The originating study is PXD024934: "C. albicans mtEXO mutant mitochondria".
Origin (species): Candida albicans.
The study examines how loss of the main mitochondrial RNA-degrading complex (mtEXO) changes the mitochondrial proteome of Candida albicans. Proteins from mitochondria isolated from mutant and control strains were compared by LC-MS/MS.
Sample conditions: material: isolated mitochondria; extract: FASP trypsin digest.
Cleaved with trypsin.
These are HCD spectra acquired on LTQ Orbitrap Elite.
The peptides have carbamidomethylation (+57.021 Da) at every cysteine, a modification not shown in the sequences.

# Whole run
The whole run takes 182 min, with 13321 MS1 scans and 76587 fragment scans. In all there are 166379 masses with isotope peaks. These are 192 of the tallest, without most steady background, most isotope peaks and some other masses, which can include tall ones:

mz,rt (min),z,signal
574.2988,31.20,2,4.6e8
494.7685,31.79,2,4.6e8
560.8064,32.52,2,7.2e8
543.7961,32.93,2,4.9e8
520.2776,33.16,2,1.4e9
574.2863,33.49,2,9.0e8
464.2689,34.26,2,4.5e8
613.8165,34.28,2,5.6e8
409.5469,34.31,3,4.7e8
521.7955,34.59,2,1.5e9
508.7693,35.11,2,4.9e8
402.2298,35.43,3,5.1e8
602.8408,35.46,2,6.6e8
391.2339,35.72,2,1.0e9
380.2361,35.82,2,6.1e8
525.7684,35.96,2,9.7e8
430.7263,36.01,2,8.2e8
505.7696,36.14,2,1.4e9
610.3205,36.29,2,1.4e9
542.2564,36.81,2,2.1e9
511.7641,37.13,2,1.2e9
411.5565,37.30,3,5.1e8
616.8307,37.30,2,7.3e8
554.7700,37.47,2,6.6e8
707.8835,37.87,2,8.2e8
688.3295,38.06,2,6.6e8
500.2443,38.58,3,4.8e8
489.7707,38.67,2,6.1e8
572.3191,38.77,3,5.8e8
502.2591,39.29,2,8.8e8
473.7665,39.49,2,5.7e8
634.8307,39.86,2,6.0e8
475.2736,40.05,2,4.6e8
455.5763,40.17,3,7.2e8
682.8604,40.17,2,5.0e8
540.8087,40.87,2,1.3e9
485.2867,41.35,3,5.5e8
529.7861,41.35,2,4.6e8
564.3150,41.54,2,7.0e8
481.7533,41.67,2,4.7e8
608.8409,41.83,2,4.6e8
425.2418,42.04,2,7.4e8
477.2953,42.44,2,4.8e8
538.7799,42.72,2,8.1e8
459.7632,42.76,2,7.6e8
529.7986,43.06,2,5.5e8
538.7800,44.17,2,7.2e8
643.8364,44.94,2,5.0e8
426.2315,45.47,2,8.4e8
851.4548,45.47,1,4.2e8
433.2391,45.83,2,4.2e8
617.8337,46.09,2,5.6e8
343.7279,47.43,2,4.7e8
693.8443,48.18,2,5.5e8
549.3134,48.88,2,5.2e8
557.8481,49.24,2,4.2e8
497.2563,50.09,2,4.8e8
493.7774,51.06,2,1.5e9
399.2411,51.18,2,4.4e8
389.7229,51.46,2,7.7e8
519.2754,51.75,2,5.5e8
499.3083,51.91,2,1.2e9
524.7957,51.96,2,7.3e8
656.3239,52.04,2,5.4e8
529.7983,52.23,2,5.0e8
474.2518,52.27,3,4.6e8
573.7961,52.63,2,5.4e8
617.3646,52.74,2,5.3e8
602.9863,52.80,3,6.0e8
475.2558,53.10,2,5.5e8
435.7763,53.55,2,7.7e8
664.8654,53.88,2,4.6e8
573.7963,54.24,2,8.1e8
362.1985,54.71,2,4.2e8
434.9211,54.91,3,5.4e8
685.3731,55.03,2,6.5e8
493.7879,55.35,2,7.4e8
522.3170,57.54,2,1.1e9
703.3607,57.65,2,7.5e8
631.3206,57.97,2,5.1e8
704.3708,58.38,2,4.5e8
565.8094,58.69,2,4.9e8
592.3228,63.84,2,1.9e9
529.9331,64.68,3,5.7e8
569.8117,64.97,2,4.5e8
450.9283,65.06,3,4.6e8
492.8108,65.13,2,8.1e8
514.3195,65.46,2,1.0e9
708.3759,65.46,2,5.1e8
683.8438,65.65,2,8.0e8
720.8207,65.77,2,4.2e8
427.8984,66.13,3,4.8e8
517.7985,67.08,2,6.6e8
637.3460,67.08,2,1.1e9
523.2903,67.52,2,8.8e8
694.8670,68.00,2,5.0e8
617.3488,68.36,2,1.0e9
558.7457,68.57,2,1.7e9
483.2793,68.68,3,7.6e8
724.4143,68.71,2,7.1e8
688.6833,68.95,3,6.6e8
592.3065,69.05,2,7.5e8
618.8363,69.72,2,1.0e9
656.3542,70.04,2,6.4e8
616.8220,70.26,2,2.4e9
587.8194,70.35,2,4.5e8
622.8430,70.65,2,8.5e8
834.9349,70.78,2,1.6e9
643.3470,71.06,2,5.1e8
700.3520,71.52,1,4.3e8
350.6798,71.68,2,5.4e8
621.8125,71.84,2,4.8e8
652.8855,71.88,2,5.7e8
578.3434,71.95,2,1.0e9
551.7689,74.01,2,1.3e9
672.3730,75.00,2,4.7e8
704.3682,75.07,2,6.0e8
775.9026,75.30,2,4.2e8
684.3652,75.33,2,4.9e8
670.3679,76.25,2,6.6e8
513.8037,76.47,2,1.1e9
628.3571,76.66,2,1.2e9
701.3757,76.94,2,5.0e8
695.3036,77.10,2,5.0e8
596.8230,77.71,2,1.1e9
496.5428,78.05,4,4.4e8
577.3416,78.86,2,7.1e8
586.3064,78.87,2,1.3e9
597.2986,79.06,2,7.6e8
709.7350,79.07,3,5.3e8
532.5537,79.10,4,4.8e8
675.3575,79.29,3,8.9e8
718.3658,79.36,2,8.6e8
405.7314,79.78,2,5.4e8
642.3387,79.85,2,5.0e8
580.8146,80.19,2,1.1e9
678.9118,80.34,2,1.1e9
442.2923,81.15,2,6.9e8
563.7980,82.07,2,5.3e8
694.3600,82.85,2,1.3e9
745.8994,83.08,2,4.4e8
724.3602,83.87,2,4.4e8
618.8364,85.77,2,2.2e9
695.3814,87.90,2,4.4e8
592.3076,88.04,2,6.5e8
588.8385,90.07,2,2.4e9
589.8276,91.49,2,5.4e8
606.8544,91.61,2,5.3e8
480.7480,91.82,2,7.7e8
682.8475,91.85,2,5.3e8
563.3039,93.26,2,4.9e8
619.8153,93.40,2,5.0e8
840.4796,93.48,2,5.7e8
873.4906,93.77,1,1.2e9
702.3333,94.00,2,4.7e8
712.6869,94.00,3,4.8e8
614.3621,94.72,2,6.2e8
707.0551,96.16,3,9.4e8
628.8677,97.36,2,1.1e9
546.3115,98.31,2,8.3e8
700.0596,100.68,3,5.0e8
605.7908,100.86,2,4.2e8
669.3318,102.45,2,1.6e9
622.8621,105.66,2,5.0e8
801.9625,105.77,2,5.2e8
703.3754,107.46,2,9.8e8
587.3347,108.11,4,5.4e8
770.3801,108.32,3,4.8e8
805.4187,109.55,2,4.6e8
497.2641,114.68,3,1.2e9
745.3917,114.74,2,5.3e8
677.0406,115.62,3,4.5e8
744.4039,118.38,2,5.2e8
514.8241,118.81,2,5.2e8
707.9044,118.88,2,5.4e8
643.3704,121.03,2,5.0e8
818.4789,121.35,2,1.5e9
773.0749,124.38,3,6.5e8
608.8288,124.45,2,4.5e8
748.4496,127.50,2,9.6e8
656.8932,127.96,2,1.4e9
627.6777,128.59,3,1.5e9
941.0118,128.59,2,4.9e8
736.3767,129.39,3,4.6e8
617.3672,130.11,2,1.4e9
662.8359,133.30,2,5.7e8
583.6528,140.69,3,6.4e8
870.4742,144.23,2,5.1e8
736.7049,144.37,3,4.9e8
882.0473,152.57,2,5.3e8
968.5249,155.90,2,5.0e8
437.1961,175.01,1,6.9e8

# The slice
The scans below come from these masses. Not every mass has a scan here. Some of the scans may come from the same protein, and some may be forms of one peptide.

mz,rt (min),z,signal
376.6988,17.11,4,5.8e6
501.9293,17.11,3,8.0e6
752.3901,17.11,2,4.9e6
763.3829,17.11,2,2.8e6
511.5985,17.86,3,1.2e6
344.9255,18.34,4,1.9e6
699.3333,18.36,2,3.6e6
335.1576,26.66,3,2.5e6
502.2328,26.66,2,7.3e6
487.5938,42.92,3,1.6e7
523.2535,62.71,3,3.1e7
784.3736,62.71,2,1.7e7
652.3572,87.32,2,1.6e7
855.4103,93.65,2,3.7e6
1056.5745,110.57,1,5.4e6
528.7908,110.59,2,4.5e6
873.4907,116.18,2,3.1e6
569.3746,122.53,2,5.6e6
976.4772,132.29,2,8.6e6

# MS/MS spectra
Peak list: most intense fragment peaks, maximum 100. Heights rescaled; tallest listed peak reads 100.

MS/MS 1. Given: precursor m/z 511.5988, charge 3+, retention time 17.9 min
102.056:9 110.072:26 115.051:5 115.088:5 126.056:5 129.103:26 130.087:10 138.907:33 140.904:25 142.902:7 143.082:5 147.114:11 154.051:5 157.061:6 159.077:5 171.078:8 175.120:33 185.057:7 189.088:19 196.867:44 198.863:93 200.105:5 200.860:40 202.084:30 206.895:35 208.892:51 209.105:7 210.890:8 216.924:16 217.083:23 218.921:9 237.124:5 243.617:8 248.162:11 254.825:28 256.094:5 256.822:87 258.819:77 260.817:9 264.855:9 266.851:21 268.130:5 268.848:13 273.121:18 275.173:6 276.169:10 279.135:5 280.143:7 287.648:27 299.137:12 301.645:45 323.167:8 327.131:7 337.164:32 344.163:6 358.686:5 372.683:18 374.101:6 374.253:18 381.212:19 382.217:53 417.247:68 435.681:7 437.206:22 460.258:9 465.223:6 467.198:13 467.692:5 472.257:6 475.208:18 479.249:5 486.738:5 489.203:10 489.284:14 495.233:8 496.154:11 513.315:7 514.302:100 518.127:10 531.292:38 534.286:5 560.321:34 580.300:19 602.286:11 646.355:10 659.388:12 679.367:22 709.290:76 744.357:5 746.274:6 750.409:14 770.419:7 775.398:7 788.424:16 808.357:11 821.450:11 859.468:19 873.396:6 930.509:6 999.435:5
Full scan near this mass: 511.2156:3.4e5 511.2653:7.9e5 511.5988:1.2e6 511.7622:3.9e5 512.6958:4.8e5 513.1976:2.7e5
Assigned peaks:
175.120 y1
374.253 y3
489.284 y4
560.321 y5
659.388 y6
788.424 y7
859.468 y8
930.509 y9
534.286 y10^2
115.051 b2
465.223 b6
602.286 b7
301.645 b7^2
337.164 b8^2
744.357 b9
372.683 b9^2
873.396 b10
437.206 b10^2
486.738 b11^2
472.257 y4-17
770.419 y7-18
102.056 immonium E
110.072 immonium H
ID: GGAHAAHAAEVADAKR picked at isotope +1
Est. probability: 0.99
From: Small ribosomal subunit protein eS8 (RPS8A, Q59T44)

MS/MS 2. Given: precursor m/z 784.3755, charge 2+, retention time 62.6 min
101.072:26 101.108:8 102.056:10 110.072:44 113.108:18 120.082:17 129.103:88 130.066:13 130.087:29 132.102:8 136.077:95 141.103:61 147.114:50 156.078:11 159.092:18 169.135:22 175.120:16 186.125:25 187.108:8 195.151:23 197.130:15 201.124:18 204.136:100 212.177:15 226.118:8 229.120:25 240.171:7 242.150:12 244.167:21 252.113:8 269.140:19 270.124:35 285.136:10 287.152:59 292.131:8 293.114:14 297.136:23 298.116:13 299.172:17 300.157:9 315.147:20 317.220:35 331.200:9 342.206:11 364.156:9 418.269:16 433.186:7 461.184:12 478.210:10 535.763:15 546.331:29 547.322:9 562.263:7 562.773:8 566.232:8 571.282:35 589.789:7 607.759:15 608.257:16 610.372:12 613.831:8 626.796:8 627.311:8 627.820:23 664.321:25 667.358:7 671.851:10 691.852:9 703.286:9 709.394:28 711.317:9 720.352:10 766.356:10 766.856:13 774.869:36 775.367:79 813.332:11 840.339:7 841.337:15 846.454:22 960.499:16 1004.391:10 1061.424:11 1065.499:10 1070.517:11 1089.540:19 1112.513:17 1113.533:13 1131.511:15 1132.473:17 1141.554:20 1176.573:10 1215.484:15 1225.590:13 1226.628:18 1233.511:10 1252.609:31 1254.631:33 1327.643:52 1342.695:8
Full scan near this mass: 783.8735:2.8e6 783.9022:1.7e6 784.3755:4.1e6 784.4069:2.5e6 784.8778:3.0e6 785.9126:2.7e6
Assigned peaks:
147.114 y1
204.136 y2
317.220 y3
418.269 y4
546.331 y6
709.394 y7
846.454 y8
960.499 y9
1089.540 y10
1252.609 y11
315.147 b2
478.210 b3
129.103 y1-18
130.087 y1-17
186.125 y2-18
187.108 y2-17
297.136 b2-18
298.116 b2-17
461.184 b3-17
703.286 b5-18
840.339 b6-18
841.337 b6-17
1004.391 b7-17
1061.424 b8-17
566.232 b9-18^2
1233.511 b10-17
101.072 a1
287.152 a2
774.869 precursor-18^2
775.367 precursor-17^2
252.113 internal NH
292.131 internal YGA
293.114 internal YE
101.108 immonium K
102.056 immonium E
110.072 immonium H
136.077 immonium Y
159.092 immonium W
ID: QWYENHYGATLGK picked at isotope +1
Est. probability: 0.99
From: Small ribosomal subunit protein eS8 (RPS8A, Q59T44)

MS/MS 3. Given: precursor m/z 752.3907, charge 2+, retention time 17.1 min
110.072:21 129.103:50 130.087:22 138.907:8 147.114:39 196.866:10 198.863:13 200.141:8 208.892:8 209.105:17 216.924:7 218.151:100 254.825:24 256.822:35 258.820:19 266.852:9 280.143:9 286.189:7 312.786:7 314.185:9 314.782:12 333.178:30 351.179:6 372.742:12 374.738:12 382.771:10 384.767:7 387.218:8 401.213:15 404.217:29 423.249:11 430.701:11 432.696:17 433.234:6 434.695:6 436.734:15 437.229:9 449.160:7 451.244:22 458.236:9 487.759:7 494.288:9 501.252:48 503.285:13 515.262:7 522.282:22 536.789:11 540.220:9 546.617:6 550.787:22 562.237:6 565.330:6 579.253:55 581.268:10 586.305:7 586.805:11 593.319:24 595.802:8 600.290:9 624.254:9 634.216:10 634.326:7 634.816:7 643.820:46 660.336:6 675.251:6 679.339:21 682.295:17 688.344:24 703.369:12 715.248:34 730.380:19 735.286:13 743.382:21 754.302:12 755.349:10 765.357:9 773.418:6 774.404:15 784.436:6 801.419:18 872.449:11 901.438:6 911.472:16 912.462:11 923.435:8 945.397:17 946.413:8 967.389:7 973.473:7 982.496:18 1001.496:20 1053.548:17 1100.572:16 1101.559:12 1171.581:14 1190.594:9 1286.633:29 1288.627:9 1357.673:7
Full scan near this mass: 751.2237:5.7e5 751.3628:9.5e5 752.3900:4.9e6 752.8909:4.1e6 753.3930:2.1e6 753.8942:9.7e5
Assigned peaks:
147.114 y1
218.151 y2
333.178 y3
404.217 y4
503.285 y5
703.369 y7
774.404 y8
911.472 y9
982.496 y10
1053.548 y11
1190.594 y12
595.802 y12^2
688.344 y15^2
314.185 b4
451.244 b5
522.282 b6
593.319 b7
730.380 b8
801.419 b9
401.213 b9^2
872.449 b10
436.734 b10^2
1001.496 b11
501.252 b11^2
1100.572 b12
550.787 b12^2
586.305 b13^2
1286.633 b14
643.820 b14^2
1357.673 b15
679.339 b15^2
129.103 y1-18
130.087 y1-17
200.141 y2-18
433.234 b5-18
634.816 b14-18^2
286.189 a4
423.249 a5
494.288 a6
773.418 a9
743.382 precursor-18^2
209.105 internal AH
280.143 internal AHA
351.179 internal AHAA
110.072 immonium H
ID: KGGAHAAHAAEVADAK
Est. probability: 0.99
From: Small ribosomal subunit protein eS8 (RPS8A, Q59T44)

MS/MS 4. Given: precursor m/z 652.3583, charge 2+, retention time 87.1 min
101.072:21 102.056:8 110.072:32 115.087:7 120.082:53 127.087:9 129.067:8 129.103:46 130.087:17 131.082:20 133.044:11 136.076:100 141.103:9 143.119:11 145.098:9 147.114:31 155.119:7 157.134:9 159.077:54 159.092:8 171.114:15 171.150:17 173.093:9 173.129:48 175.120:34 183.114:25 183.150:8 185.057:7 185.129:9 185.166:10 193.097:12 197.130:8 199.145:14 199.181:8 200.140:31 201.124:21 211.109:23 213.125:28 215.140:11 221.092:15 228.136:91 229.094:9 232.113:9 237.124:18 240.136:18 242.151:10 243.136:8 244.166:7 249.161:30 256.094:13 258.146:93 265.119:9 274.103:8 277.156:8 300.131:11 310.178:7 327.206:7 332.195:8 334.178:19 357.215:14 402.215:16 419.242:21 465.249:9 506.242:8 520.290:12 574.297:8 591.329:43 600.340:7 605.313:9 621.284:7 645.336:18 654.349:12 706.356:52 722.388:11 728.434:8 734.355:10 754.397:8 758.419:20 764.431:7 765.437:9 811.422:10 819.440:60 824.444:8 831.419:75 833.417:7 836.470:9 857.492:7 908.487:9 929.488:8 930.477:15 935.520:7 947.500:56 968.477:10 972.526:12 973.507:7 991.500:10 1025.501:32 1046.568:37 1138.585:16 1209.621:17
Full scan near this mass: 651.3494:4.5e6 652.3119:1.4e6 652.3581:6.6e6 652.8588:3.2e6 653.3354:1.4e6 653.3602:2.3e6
Assigned peaks:
175.120 y1
419.242 y3
520.290 y4
591.329 y5
706.356 y6
819.440 y7
947.500 y8
1046.568 y9
159.077 b2
258.146 b3
357.215 b4
402.215 y3-17
574.297 y5-17
929.488 y8-18
930.477 y8-17
465.249 y8-18^2
240.136 b3-18
131.082 a2
327.206 internal VVQ
101.072 immonium Q
120.082 immonium F
ID: SAVVQIDATPFR
Est. probability: 0.99
From: Small ribosomal subunit protein eS8 (RPS8A, Q59T44)

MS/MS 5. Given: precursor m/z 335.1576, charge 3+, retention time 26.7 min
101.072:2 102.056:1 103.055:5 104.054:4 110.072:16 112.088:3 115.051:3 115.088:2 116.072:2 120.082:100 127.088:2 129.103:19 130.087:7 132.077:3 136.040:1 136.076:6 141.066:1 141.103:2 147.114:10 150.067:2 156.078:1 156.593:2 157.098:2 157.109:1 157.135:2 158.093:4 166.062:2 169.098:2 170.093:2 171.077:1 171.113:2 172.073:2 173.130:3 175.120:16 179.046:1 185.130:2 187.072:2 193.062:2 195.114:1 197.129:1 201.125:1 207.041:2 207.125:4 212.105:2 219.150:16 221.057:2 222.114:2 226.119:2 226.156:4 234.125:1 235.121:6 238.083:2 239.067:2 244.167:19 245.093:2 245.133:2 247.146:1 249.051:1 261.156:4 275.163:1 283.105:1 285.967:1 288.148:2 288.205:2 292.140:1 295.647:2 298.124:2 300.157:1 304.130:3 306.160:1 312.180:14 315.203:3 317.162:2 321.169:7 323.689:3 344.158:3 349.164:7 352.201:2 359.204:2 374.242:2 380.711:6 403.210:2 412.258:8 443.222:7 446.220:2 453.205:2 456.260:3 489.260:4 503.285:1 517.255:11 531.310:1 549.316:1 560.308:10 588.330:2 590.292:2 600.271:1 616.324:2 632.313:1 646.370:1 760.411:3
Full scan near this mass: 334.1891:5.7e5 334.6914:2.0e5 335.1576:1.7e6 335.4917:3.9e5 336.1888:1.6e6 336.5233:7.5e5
Assigned peaks:
175.120 y1
312.180 y2
156.593 y2^2
443.222 y3
222.114 y3^2
590.292 y4
295.647 y4^2
157.109 y1-18
158.093 y1-17
344.158 y5-17^2
283.105 b3-17
101.072 immonium Q
104.054 immonium M
110.072 immonium H
112.088 immonium R-17
120.082 immonium F
ID: NQGNFMHR
Est. probability: 0.90
From: Vacuolar calcium ion transporter (VCX1, Q59QB4)

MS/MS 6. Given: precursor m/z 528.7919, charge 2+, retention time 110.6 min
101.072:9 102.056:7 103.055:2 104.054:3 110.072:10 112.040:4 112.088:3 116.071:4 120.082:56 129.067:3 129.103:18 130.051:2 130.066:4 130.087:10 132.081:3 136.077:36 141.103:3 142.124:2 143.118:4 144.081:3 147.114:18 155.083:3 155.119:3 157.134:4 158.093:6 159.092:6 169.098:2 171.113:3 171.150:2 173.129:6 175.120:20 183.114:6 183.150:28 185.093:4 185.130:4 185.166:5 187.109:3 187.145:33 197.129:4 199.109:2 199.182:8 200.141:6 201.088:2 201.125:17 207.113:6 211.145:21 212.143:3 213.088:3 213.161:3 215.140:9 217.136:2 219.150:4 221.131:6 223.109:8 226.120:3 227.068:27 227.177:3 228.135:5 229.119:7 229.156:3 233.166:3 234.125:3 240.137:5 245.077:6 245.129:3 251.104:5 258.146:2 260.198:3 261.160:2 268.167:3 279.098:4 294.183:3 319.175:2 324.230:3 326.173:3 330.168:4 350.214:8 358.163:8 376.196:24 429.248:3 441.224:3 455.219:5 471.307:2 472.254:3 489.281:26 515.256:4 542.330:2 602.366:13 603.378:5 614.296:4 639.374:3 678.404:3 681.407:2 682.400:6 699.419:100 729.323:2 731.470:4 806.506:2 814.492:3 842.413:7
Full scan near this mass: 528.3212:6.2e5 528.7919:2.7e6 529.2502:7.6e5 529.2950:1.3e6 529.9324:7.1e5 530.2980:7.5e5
Assigned peaks:
175.120 y1
319.175 y3
376.196 y4
489.281 y5
602.366 y6
699.419 y7
350.214 y7^2
130.051 b1
245.077 b2
358.163 b3
455.219 b4
158.093 y1-17
245.129 y2-17
472.254 y5-17
681.407 y7-18
682.400 y7-17
227.068 b2-18
102.056 a1
330.168 a3
228.135 internal LGG
324.230 internal LPL
326.173 internal DLP
112.088 immonium R-17
ID: [Acetyl]-SDLPLLGGSR
Est. probability: 0.99
From: Vacuolar calcium ion transporter (VCX1, Q59QB4)

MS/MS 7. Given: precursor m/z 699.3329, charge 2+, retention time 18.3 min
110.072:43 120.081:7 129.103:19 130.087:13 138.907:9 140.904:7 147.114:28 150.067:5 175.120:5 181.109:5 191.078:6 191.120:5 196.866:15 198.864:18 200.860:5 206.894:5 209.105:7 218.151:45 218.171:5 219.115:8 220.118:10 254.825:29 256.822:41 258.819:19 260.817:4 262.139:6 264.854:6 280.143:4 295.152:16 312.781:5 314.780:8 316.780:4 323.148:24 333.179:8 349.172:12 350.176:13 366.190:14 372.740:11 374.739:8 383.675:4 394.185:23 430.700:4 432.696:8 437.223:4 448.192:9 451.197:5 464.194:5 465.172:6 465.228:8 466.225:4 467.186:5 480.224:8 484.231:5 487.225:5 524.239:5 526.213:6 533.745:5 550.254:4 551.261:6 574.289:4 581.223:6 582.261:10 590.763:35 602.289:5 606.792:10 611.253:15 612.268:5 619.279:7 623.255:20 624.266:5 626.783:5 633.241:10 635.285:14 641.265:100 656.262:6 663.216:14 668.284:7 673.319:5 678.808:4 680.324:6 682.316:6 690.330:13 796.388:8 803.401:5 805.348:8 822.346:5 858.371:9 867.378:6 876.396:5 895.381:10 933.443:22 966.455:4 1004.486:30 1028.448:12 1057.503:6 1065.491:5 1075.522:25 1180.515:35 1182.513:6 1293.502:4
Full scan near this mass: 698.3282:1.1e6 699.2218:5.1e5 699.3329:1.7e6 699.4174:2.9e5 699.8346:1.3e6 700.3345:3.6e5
Against scan 3, this peptide measures about 106.12 Da lighter. Shared peaks include that scan's y1, y2 and y3. Moved by the same mass, divided by the ion's charge: that scan's b11 to 895.381 (b10 here), b11^2 to 448.192 (b10^2 here), b14 to 1180.515 (b13 here), b14^2 to 590.763 (b13^2 here).
Assigned peaks:
147.114 y1
218.151 y2
333.179 y3
796.388 y8
933.443 y9
1004.486 y10
1075.522 y11
606.792 y12^2
323.148 b4
394.185 b5
465.228 b6
602.289 b7
673.319 b8
895.381 b10
448.192 b10^2
1065.491 b12
1180.515 b13
590.763 b13^2
129.103 y1-18
130.087 y1-17
1057.503 y11-18
524.239 b12-18^2
295.152 a4
366.190 a5
574.289 a7
690.330 precursor-18^2
280.143 internal AHA
110.072 immonium H
ID: GGAHAAHAAEVADAK with a sodium ion in place of a proton (+21.982 Da); the site is not settled
Est. probability: 0.90
From: Small ribosomal subunit protein eS8 (RPS8A, Q59T44)

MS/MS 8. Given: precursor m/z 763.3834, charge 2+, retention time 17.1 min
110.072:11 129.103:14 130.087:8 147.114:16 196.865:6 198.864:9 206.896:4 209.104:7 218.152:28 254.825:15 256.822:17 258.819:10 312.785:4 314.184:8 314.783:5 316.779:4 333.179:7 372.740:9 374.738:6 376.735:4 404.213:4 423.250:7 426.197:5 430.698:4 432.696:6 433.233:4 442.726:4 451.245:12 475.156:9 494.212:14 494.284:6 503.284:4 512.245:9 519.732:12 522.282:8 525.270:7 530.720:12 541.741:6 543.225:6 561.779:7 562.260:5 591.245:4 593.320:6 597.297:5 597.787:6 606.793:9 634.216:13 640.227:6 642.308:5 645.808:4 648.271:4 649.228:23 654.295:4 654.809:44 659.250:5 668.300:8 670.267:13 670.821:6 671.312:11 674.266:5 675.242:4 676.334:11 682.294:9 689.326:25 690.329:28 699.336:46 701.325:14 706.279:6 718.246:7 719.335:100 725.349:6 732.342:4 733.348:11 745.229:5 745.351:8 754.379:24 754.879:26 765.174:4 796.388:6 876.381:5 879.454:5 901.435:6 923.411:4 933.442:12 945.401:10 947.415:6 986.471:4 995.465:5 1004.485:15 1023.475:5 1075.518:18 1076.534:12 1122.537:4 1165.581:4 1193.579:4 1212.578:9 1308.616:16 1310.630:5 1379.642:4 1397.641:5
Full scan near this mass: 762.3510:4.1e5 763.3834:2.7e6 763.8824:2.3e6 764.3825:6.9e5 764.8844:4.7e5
Against scan 3, the neutral mass is about 21.99 Da heavier. Shared peaks include scan 3's b5, b6, b7, y1, y2, y3, y4 and y5. Shifted by that mass, divided by the ion's charge: scan 3's b11 to 1023.475, b11^2 to 512.245, b12 to 1122.537, b12^2 to 561.779, b13^2 to 597.297.
Assigned peaks:
147.114 y1
218.152 y2
333.179 y3
404.213 y4
503.284 y5
725.349 y7
796.388 y8
933.442 y9
1004.485 y10
1075.518 y11
1212.578 y12
606.793 y12^2
642.308 y13^2
670.821 y14^2
1397.641 y15
699.336 y15^2
314.184 b4
451.245 b5
522.282 b6
593.320 b7
1023.475 b11
512.245 b11^2
1122.537 b12
561.779 b12^2
1193.579 b13
597.297 b13^2
1308.616 b14
654.809 b14^2
1379.642 b15
690.329 b15^2
129.103 y1-18
130.087 y1-17
986.471 y10-18
597.787 y12-18^2
433.233 b5-18
645.808 b14-18^2
423.250 a5
494.284 a6
754.379 precursor-18^2
754.879 precursor-17^2
209.104 internal AH
110.072 immonium H
ID: KGGAHAAHAAEVADAK, carrying a sodium ion in place of a proton (+21.982 Da) at an undetermined site
Est. probability: 0.90
From: Small ribosomal subunit protein eS8 (RPS8A, Q59T44)

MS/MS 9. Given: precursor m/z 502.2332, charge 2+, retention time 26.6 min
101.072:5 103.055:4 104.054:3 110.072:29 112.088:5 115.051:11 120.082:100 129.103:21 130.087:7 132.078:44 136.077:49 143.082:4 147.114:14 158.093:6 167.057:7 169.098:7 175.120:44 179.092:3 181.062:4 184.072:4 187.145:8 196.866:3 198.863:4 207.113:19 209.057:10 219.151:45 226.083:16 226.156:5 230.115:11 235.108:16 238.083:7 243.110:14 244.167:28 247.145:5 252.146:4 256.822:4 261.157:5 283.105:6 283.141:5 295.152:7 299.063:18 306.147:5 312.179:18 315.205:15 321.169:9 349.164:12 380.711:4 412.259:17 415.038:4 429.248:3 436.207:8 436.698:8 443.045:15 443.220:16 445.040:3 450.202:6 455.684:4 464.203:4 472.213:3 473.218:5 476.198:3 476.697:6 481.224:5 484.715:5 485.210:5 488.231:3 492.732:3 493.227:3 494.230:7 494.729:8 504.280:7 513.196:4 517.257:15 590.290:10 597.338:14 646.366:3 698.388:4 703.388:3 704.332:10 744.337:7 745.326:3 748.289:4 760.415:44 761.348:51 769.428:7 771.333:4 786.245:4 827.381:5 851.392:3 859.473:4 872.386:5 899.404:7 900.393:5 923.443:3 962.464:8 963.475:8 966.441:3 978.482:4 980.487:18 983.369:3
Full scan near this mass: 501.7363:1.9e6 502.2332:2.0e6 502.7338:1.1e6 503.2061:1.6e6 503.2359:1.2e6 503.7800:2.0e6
Same neutral mass as scan 5, at another charge and at about the same time. Recurring here: scan 5's y1, y2, y3 and y4.
Assigned peaks:
175.120 y1
312.179 y2
443.220 y3
590.290 y4
704.332 y5
761.348 y6
243.110 b2
158.093 y1-17
295.152 y2-17
872.386 y7-17
436.698 y7-17^2
226.083 b2-17
283.105 b3-17
493.227 precursor-18^2
101.072 immonium Q
104.054 immonium M
110.072 immonium H
112.088 immonium R-17
120.082 immonium F
ID: NQGNFMHR
Est. probability: 0.99
From: Vacuolar calcium ion transporter (VCX1, Q59QB4)
Probably mixed in: YAATPANPAK, 2+, precursor 502.27. Ions: y1 147.114, b2 235.108, b3 306.147, y3 315.205, y4 429.248, y6 597.338, y7 698.388, y8 769.428

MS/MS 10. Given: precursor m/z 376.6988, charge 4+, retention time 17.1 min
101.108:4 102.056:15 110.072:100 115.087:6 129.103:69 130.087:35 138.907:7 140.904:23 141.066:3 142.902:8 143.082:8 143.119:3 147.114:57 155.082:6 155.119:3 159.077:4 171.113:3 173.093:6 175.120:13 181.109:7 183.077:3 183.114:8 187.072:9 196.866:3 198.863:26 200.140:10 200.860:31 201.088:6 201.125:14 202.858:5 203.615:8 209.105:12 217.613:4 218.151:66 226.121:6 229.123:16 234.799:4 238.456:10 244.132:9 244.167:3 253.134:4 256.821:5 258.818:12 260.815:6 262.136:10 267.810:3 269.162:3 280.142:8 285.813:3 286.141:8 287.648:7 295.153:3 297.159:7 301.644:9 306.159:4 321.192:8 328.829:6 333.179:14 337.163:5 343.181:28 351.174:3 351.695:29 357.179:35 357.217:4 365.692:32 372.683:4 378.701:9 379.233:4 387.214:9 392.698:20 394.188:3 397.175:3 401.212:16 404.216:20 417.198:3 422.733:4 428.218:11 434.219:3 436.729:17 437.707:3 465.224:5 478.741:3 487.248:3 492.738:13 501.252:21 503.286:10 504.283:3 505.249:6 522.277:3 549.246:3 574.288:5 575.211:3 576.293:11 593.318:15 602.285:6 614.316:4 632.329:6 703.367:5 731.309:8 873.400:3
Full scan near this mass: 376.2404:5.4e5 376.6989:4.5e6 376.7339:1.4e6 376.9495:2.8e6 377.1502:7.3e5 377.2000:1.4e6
Same neutral mass as scan 3, at another charge and at about the same time. Shared peaks include that scan's b10^2, b11^2, y1, y2, y3, y4, y5 and y7.
Assigned peaks:
147.114 y1
218.151 y2
333.179 y3
404.216 y4
503.286 y5
632.329 y6
703.367 y7
522.277 b6
593.318 b7
297.159 b7^2
365.692 b8^2
244.132 b8^3
401.212 b9^2
267.810 b9^3
436.729 b10^2
501.252 b11^2
129.103 y1-18
130.087 y1-17
200.140 y2-18
201.125 y2-17
614.316 y6-18
343.181 y7-18^2
378.701 y8-18^2
226.121 b3-17
434.219 b5-17
217.613 b5-17^2
253.134 b6-17^2
576.293 b7-17
357.179 b8-17^2
392.698 b9-17^2
428.218 b10-17^2
492.738 b11-17^2
101.108 a1
115.087 internal AA-28
143.082 internal AA
143.119 internal VA-28
159.077 internal AD-28
171.113 internal VA
173.093 internal AE-28
181.109 internal AH-28
183.077 internal AE-18
187.072 internal AD
201.088 internal AE
209.105 internal AH
280.142 internal AHA
286.141 internal VAD
337.163 internal GAHA
102.056 immonium E
110.072 immonium H
ID: KGGAHAAHAAEVADAK
Est. probability: 0.99
From: Small ribosomal subunit protein eS8 (RPS8A, Q59T44)

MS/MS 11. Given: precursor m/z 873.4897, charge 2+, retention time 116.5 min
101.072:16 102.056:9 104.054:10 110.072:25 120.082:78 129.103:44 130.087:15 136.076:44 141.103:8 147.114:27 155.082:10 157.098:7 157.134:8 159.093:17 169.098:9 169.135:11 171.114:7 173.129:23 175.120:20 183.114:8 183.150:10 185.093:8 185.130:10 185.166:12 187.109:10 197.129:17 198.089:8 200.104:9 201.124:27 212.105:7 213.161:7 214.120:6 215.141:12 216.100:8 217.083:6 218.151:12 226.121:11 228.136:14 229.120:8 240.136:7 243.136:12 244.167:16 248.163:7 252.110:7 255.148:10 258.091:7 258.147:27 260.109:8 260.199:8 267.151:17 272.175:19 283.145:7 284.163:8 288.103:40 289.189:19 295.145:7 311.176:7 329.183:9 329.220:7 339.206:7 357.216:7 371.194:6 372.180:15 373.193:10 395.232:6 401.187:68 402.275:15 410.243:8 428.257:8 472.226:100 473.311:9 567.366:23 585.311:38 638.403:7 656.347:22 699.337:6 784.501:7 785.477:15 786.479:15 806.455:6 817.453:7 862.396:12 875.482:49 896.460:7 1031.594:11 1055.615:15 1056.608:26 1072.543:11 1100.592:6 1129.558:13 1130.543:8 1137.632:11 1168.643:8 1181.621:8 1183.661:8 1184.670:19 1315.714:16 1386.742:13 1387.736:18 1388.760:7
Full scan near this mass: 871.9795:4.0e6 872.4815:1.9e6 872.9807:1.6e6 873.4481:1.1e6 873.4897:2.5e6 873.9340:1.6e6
Assigned peaks: no assignments
ID: no confident match

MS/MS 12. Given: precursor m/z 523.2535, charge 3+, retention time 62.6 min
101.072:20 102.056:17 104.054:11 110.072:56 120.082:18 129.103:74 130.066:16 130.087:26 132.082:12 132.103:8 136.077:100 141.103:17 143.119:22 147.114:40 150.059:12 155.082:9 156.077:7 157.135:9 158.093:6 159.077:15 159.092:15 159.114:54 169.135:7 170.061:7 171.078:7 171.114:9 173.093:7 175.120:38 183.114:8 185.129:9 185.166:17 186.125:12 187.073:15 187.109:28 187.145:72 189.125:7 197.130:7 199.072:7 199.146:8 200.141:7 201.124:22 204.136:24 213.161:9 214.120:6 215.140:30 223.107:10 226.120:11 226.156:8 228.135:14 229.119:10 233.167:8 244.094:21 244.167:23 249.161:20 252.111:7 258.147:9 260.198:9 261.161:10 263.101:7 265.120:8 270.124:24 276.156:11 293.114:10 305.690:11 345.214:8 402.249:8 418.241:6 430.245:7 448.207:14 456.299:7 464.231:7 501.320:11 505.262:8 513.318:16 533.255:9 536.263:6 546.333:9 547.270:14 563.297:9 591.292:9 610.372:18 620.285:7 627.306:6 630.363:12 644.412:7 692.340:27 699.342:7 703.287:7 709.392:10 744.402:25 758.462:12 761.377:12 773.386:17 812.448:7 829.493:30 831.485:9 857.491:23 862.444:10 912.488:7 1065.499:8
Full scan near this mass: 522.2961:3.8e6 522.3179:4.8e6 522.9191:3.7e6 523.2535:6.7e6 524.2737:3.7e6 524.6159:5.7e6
Assigned peaks:
147.114 y1
204.136 y2
159.114 y3^2
546.333 y6
709.392 y7
129.103 y1-18
130.087 y1-17
186.125 y2-18
187.109 y2-17
201.124 y4-17^2
536.263 y10-18^2
703.287 b5-18
101.072 a1
102.056 immonium E
110.072 immonium H
136.077 immonium Y
159.092 immonium W
ID: QWYENHYGATLGK picked at isotope +1
Est. probability: 0.70
From: Small ribosomal subunit protein eS8 (RPS8A, Q59T44), if the peptide is right

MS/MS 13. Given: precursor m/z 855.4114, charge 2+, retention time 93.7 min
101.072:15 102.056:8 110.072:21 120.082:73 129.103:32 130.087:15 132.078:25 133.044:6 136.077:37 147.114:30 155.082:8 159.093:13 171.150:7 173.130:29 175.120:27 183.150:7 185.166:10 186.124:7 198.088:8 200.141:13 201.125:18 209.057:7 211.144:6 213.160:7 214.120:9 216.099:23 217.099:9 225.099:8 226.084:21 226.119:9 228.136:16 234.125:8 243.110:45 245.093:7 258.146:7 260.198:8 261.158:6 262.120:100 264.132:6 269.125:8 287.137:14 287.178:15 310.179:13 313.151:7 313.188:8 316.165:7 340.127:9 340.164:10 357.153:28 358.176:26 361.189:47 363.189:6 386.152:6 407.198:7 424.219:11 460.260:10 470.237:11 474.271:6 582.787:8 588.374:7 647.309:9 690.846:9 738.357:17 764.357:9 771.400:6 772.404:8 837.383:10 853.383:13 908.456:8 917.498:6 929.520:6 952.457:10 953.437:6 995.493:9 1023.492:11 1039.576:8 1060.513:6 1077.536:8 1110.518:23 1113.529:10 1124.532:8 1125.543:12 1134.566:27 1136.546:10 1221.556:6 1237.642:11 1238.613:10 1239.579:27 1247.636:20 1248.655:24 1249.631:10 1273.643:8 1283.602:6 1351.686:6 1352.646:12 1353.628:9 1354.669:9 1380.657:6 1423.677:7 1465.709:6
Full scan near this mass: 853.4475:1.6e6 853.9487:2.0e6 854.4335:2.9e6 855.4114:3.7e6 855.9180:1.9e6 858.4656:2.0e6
Assigned peaks:
175.120 y1
738.357 y7
853.383 y8
952.457 y9
1023.492 y10
1110.518 y11
1239.579 y12
1352.646 y13
1423.677 y14
216.099 b3
287.137 b4
358.176 b5
1221.556 y12-18
198.088 b3-18
269.125 b4-18
340.164 b5-18
214.120 internal AAA
258.146 internal SAV
101.072 immonium Q
102.056 immonium E
120.082 immonium F
ID: SGAAAIESAVDSQFGSGR
Est. probability: 0.99
From: Small ribosomal subunit protein eS8 (RPS8A, Q59T44)

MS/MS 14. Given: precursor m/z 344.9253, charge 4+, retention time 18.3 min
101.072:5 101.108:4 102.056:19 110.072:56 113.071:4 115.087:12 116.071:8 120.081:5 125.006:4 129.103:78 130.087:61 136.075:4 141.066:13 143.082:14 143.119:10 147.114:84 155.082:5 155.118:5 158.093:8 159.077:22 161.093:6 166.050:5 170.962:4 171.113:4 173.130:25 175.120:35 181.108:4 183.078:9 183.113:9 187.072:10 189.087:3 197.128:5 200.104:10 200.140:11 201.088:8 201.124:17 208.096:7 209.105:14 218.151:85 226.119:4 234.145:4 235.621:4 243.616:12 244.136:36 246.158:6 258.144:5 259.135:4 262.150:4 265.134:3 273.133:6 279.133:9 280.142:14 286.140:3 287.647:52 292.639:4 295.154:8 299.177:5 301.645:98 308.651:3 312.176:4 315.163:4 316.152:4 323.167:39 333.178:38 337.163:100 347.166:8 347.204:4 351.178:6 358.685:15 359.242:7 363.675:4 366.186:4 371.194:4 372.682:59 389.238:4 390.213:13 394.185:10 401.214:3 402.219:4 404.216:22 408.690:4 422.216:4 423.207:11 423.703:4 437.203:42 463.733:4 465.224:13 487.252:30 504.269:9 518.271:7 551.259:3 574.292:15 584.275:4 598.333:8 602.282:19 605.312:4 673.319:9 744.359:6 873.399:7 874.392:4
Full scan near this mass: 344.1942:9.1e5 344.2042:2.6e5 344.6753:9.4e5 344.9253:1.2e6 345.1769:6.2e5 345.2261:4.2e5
Assigned peaks:
147.114 y1
218.151 y2
333.178 y3
404.216 y4
394.185 b5
465.224 b6
602.282 b7
301.645 b7^2
673.319 b8
337.163 b8^2
744.359 b9
372.682 b9^2
873.399 b10
437.203 b10^2
129.103 y1-18
130.087 y1-17
200.140 y2-18
201.124 y2-17
316.152 y3-17
518.271 y11-18^2
584.275 b7-18
292.639 b7-18^2
363.675 b9-18^2
158.093 a3
115.087 internal AA-28
143.082 internal AA
143.119 internal VA-28
159.077 internal AD-28
171.113 internal VA
181.108 internal AH-28
183.078 internal AE-18
187.072 internal AD
201.088 internal AE
209.105 internal AH
280.142 internal AHA
286.140 internal VAD
351.178 internal AHAA
371.194 internal AAEV
101.108 immonium K
102.056 immonium E
110.072 immonium H
ID: GGAHAAHAAEVADAK picked at isotope +1
Est. probability: 0.99
From: Small ribosomal subunit protein eS8 (RPS8A, Q59T44)

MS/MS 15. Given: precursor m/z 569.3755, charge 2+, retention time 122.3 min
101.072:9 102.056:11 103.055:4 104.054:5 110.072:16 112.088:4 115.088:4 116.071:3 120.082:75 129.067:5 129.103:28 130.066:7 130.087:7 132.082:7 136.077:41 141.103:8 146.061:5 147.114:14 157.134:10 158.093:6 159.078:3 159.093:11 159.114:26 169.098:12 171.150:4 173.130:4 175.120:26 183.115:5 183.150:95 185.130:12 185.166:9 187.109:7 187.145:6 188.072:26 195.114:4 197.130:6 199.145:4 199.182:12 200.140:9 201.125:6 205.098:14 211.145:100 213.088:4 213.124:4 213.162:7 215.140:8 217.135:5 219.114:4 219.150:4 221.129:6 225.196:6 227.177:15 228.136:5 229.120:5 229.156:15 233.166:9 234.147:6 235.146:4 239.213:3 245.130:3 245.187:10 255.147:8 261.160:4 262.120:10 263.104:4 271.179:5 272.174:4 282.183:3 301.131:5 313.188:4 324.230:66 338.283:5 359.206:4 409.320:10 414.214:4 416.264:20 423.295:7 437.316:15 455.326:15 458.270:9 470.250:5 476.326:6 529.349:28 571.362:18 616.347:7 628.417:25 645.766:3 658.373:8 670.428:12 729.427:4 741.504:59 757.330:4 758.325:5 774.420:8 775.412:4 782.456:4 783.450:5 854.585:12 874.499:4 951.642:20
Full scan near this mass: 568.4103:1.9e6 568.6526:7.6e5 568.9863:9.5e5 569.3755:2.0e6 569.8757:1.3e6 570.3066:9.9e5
Assigned peaks:
175.120 y1
416.264 y4
529.349 y5
628.417 y6
741.504 y7
854.585 y8
951.642 y9
476.326 y9^2
187.109 b2
158.093 y1-17
271.179 y2-17
169.098 b2-18
159.114 a2
324.230 internal PIL
112.088 immonium R-17
ID: SVPILVLGAIR
Est. probability: 0.99
From: GPI-anchored wall transfer protein 1 (GWT1, Q873N2)

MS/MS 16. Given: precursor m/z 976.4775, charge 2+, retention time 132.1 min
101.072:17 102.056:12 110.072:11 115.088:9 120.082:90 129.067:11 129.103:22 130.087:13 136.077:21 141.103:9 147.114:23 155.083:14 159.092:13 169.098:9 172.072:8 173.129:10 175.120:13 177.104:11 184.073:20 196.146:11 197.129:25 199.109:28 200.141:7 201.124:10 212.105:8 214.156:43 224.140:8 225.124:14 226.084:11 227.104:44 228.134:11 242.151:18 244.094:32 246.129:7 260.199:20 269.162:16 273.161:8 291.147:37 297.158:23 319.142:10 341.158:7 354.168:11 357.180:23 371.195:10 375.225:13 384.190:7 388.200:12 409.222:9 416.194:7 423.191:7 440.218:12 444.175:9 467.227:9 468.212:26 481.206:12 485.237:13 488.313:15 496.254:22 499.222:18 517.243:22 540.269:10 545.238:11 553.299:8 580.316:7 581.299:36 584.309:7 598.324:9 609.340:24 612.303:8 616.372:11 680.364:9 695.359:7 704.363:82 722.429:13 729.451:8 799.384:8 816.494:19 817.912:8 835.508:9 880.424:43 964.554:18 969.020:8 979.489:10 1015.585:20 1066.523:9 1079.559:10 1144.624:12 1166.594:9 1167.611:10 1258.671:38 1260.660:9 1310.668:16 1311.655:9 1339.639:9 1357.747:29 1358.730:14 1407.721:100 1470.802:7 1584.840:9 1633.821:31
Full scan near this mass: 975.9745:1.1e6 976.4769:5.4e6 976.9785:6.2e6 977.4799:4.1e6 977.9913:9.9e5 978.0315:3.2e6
Assigned peaks:
175.120 y1
409.222 y3
496.254 y4
609.340 y5
722.429 y6
835.508 y7
964.554 y8
1310.668 y12
1407.721 y13
704.363 y13^2
1633.821 y15
172.072 b3
319.142 b4
416.194 b5
545.238 b6
695.359 y13-18^2
291.147 a4
388.200 a5
517.243 a6
444.175 internal PGSSD
468.212 internal PEPGS
102.056 immonium E
120.082 immonium F
ID: GGGFPEPGSSDELILSFSR
Est. probability: 0.99
From: Vacuolar calcium ion transporter (VCX1, Q59QB4)

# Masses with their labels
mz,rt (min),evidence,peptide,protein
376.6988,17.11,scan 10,KGGAHAAHAAEVADAK,RPS8A
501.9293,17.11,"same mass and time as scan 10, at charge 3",KGGAHAAHAAEVADAK,RPS8A
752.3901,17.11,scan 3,KGGAHAAHAAEVADAK,RPS8A
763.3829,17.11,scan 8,"KGGAHAAHAAEVADAK plus a sodium ion in place of a proton (+21.982 Da), site not determined",RPS8A
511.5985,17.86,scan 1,GGAHAAHAAEVADAKR picked at isotope +1,RPS8A
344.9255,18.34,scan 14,GGAHAAHAAEVADAK picked at isotope +1,RPS8A
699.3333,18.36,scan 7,"GGAHAAHAAEVADAK plus a sodium ion in place of a proton (+21.982 Da), site not determined",RPS8A
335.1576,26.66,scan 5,NQGNFMHR,VCX1
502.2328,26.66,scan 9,NQGNFMHR,VCX1
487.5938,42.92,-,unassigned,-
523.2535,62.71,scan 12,QWYENHYGATLGK picked at isotope +1 (uncertain),"RPS8A, if the peptide is right"
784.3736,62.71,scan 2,QWYENHYGATLGK picked at isotope +1,RPS8A
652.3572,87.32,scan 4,SAVVQIDATPFR,RPS8A
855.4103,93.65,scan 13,SGAAAIESAVDSQFGSGR,RPS8A
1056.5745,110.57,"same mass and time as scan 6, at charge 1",[Acetyl]-SDLPLLGGSR,VCX1
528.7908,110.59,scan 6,[Acetyl]-SDLPLLGGSR,VCX1
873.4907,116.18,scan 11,unassigned,-
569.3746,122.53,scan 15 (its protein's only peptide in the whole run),SVPILVLGAIR,GWT1 (rests on one peptide)
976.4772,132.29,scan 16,GGGFPEPGSSDELILSFSR,VCX1

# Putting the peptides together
- Scans 1, 2, 3, 4, 7, 8, 10, 13 and 14: 6 peptides of Small ribosomal subunit protein eS8 (RPS8A, Q59T44). These scans cover residues 99-123, 125-141 and 153-170 of its 206 residues. Scan 12 may belong here too.
- Scans 5, 6, 9 and 16: 3 peptides of Vacuolar calcium ion transporter (VCX1, Q59QB4). These scans cover residues 2-19 and 186-204 of its 416 residues.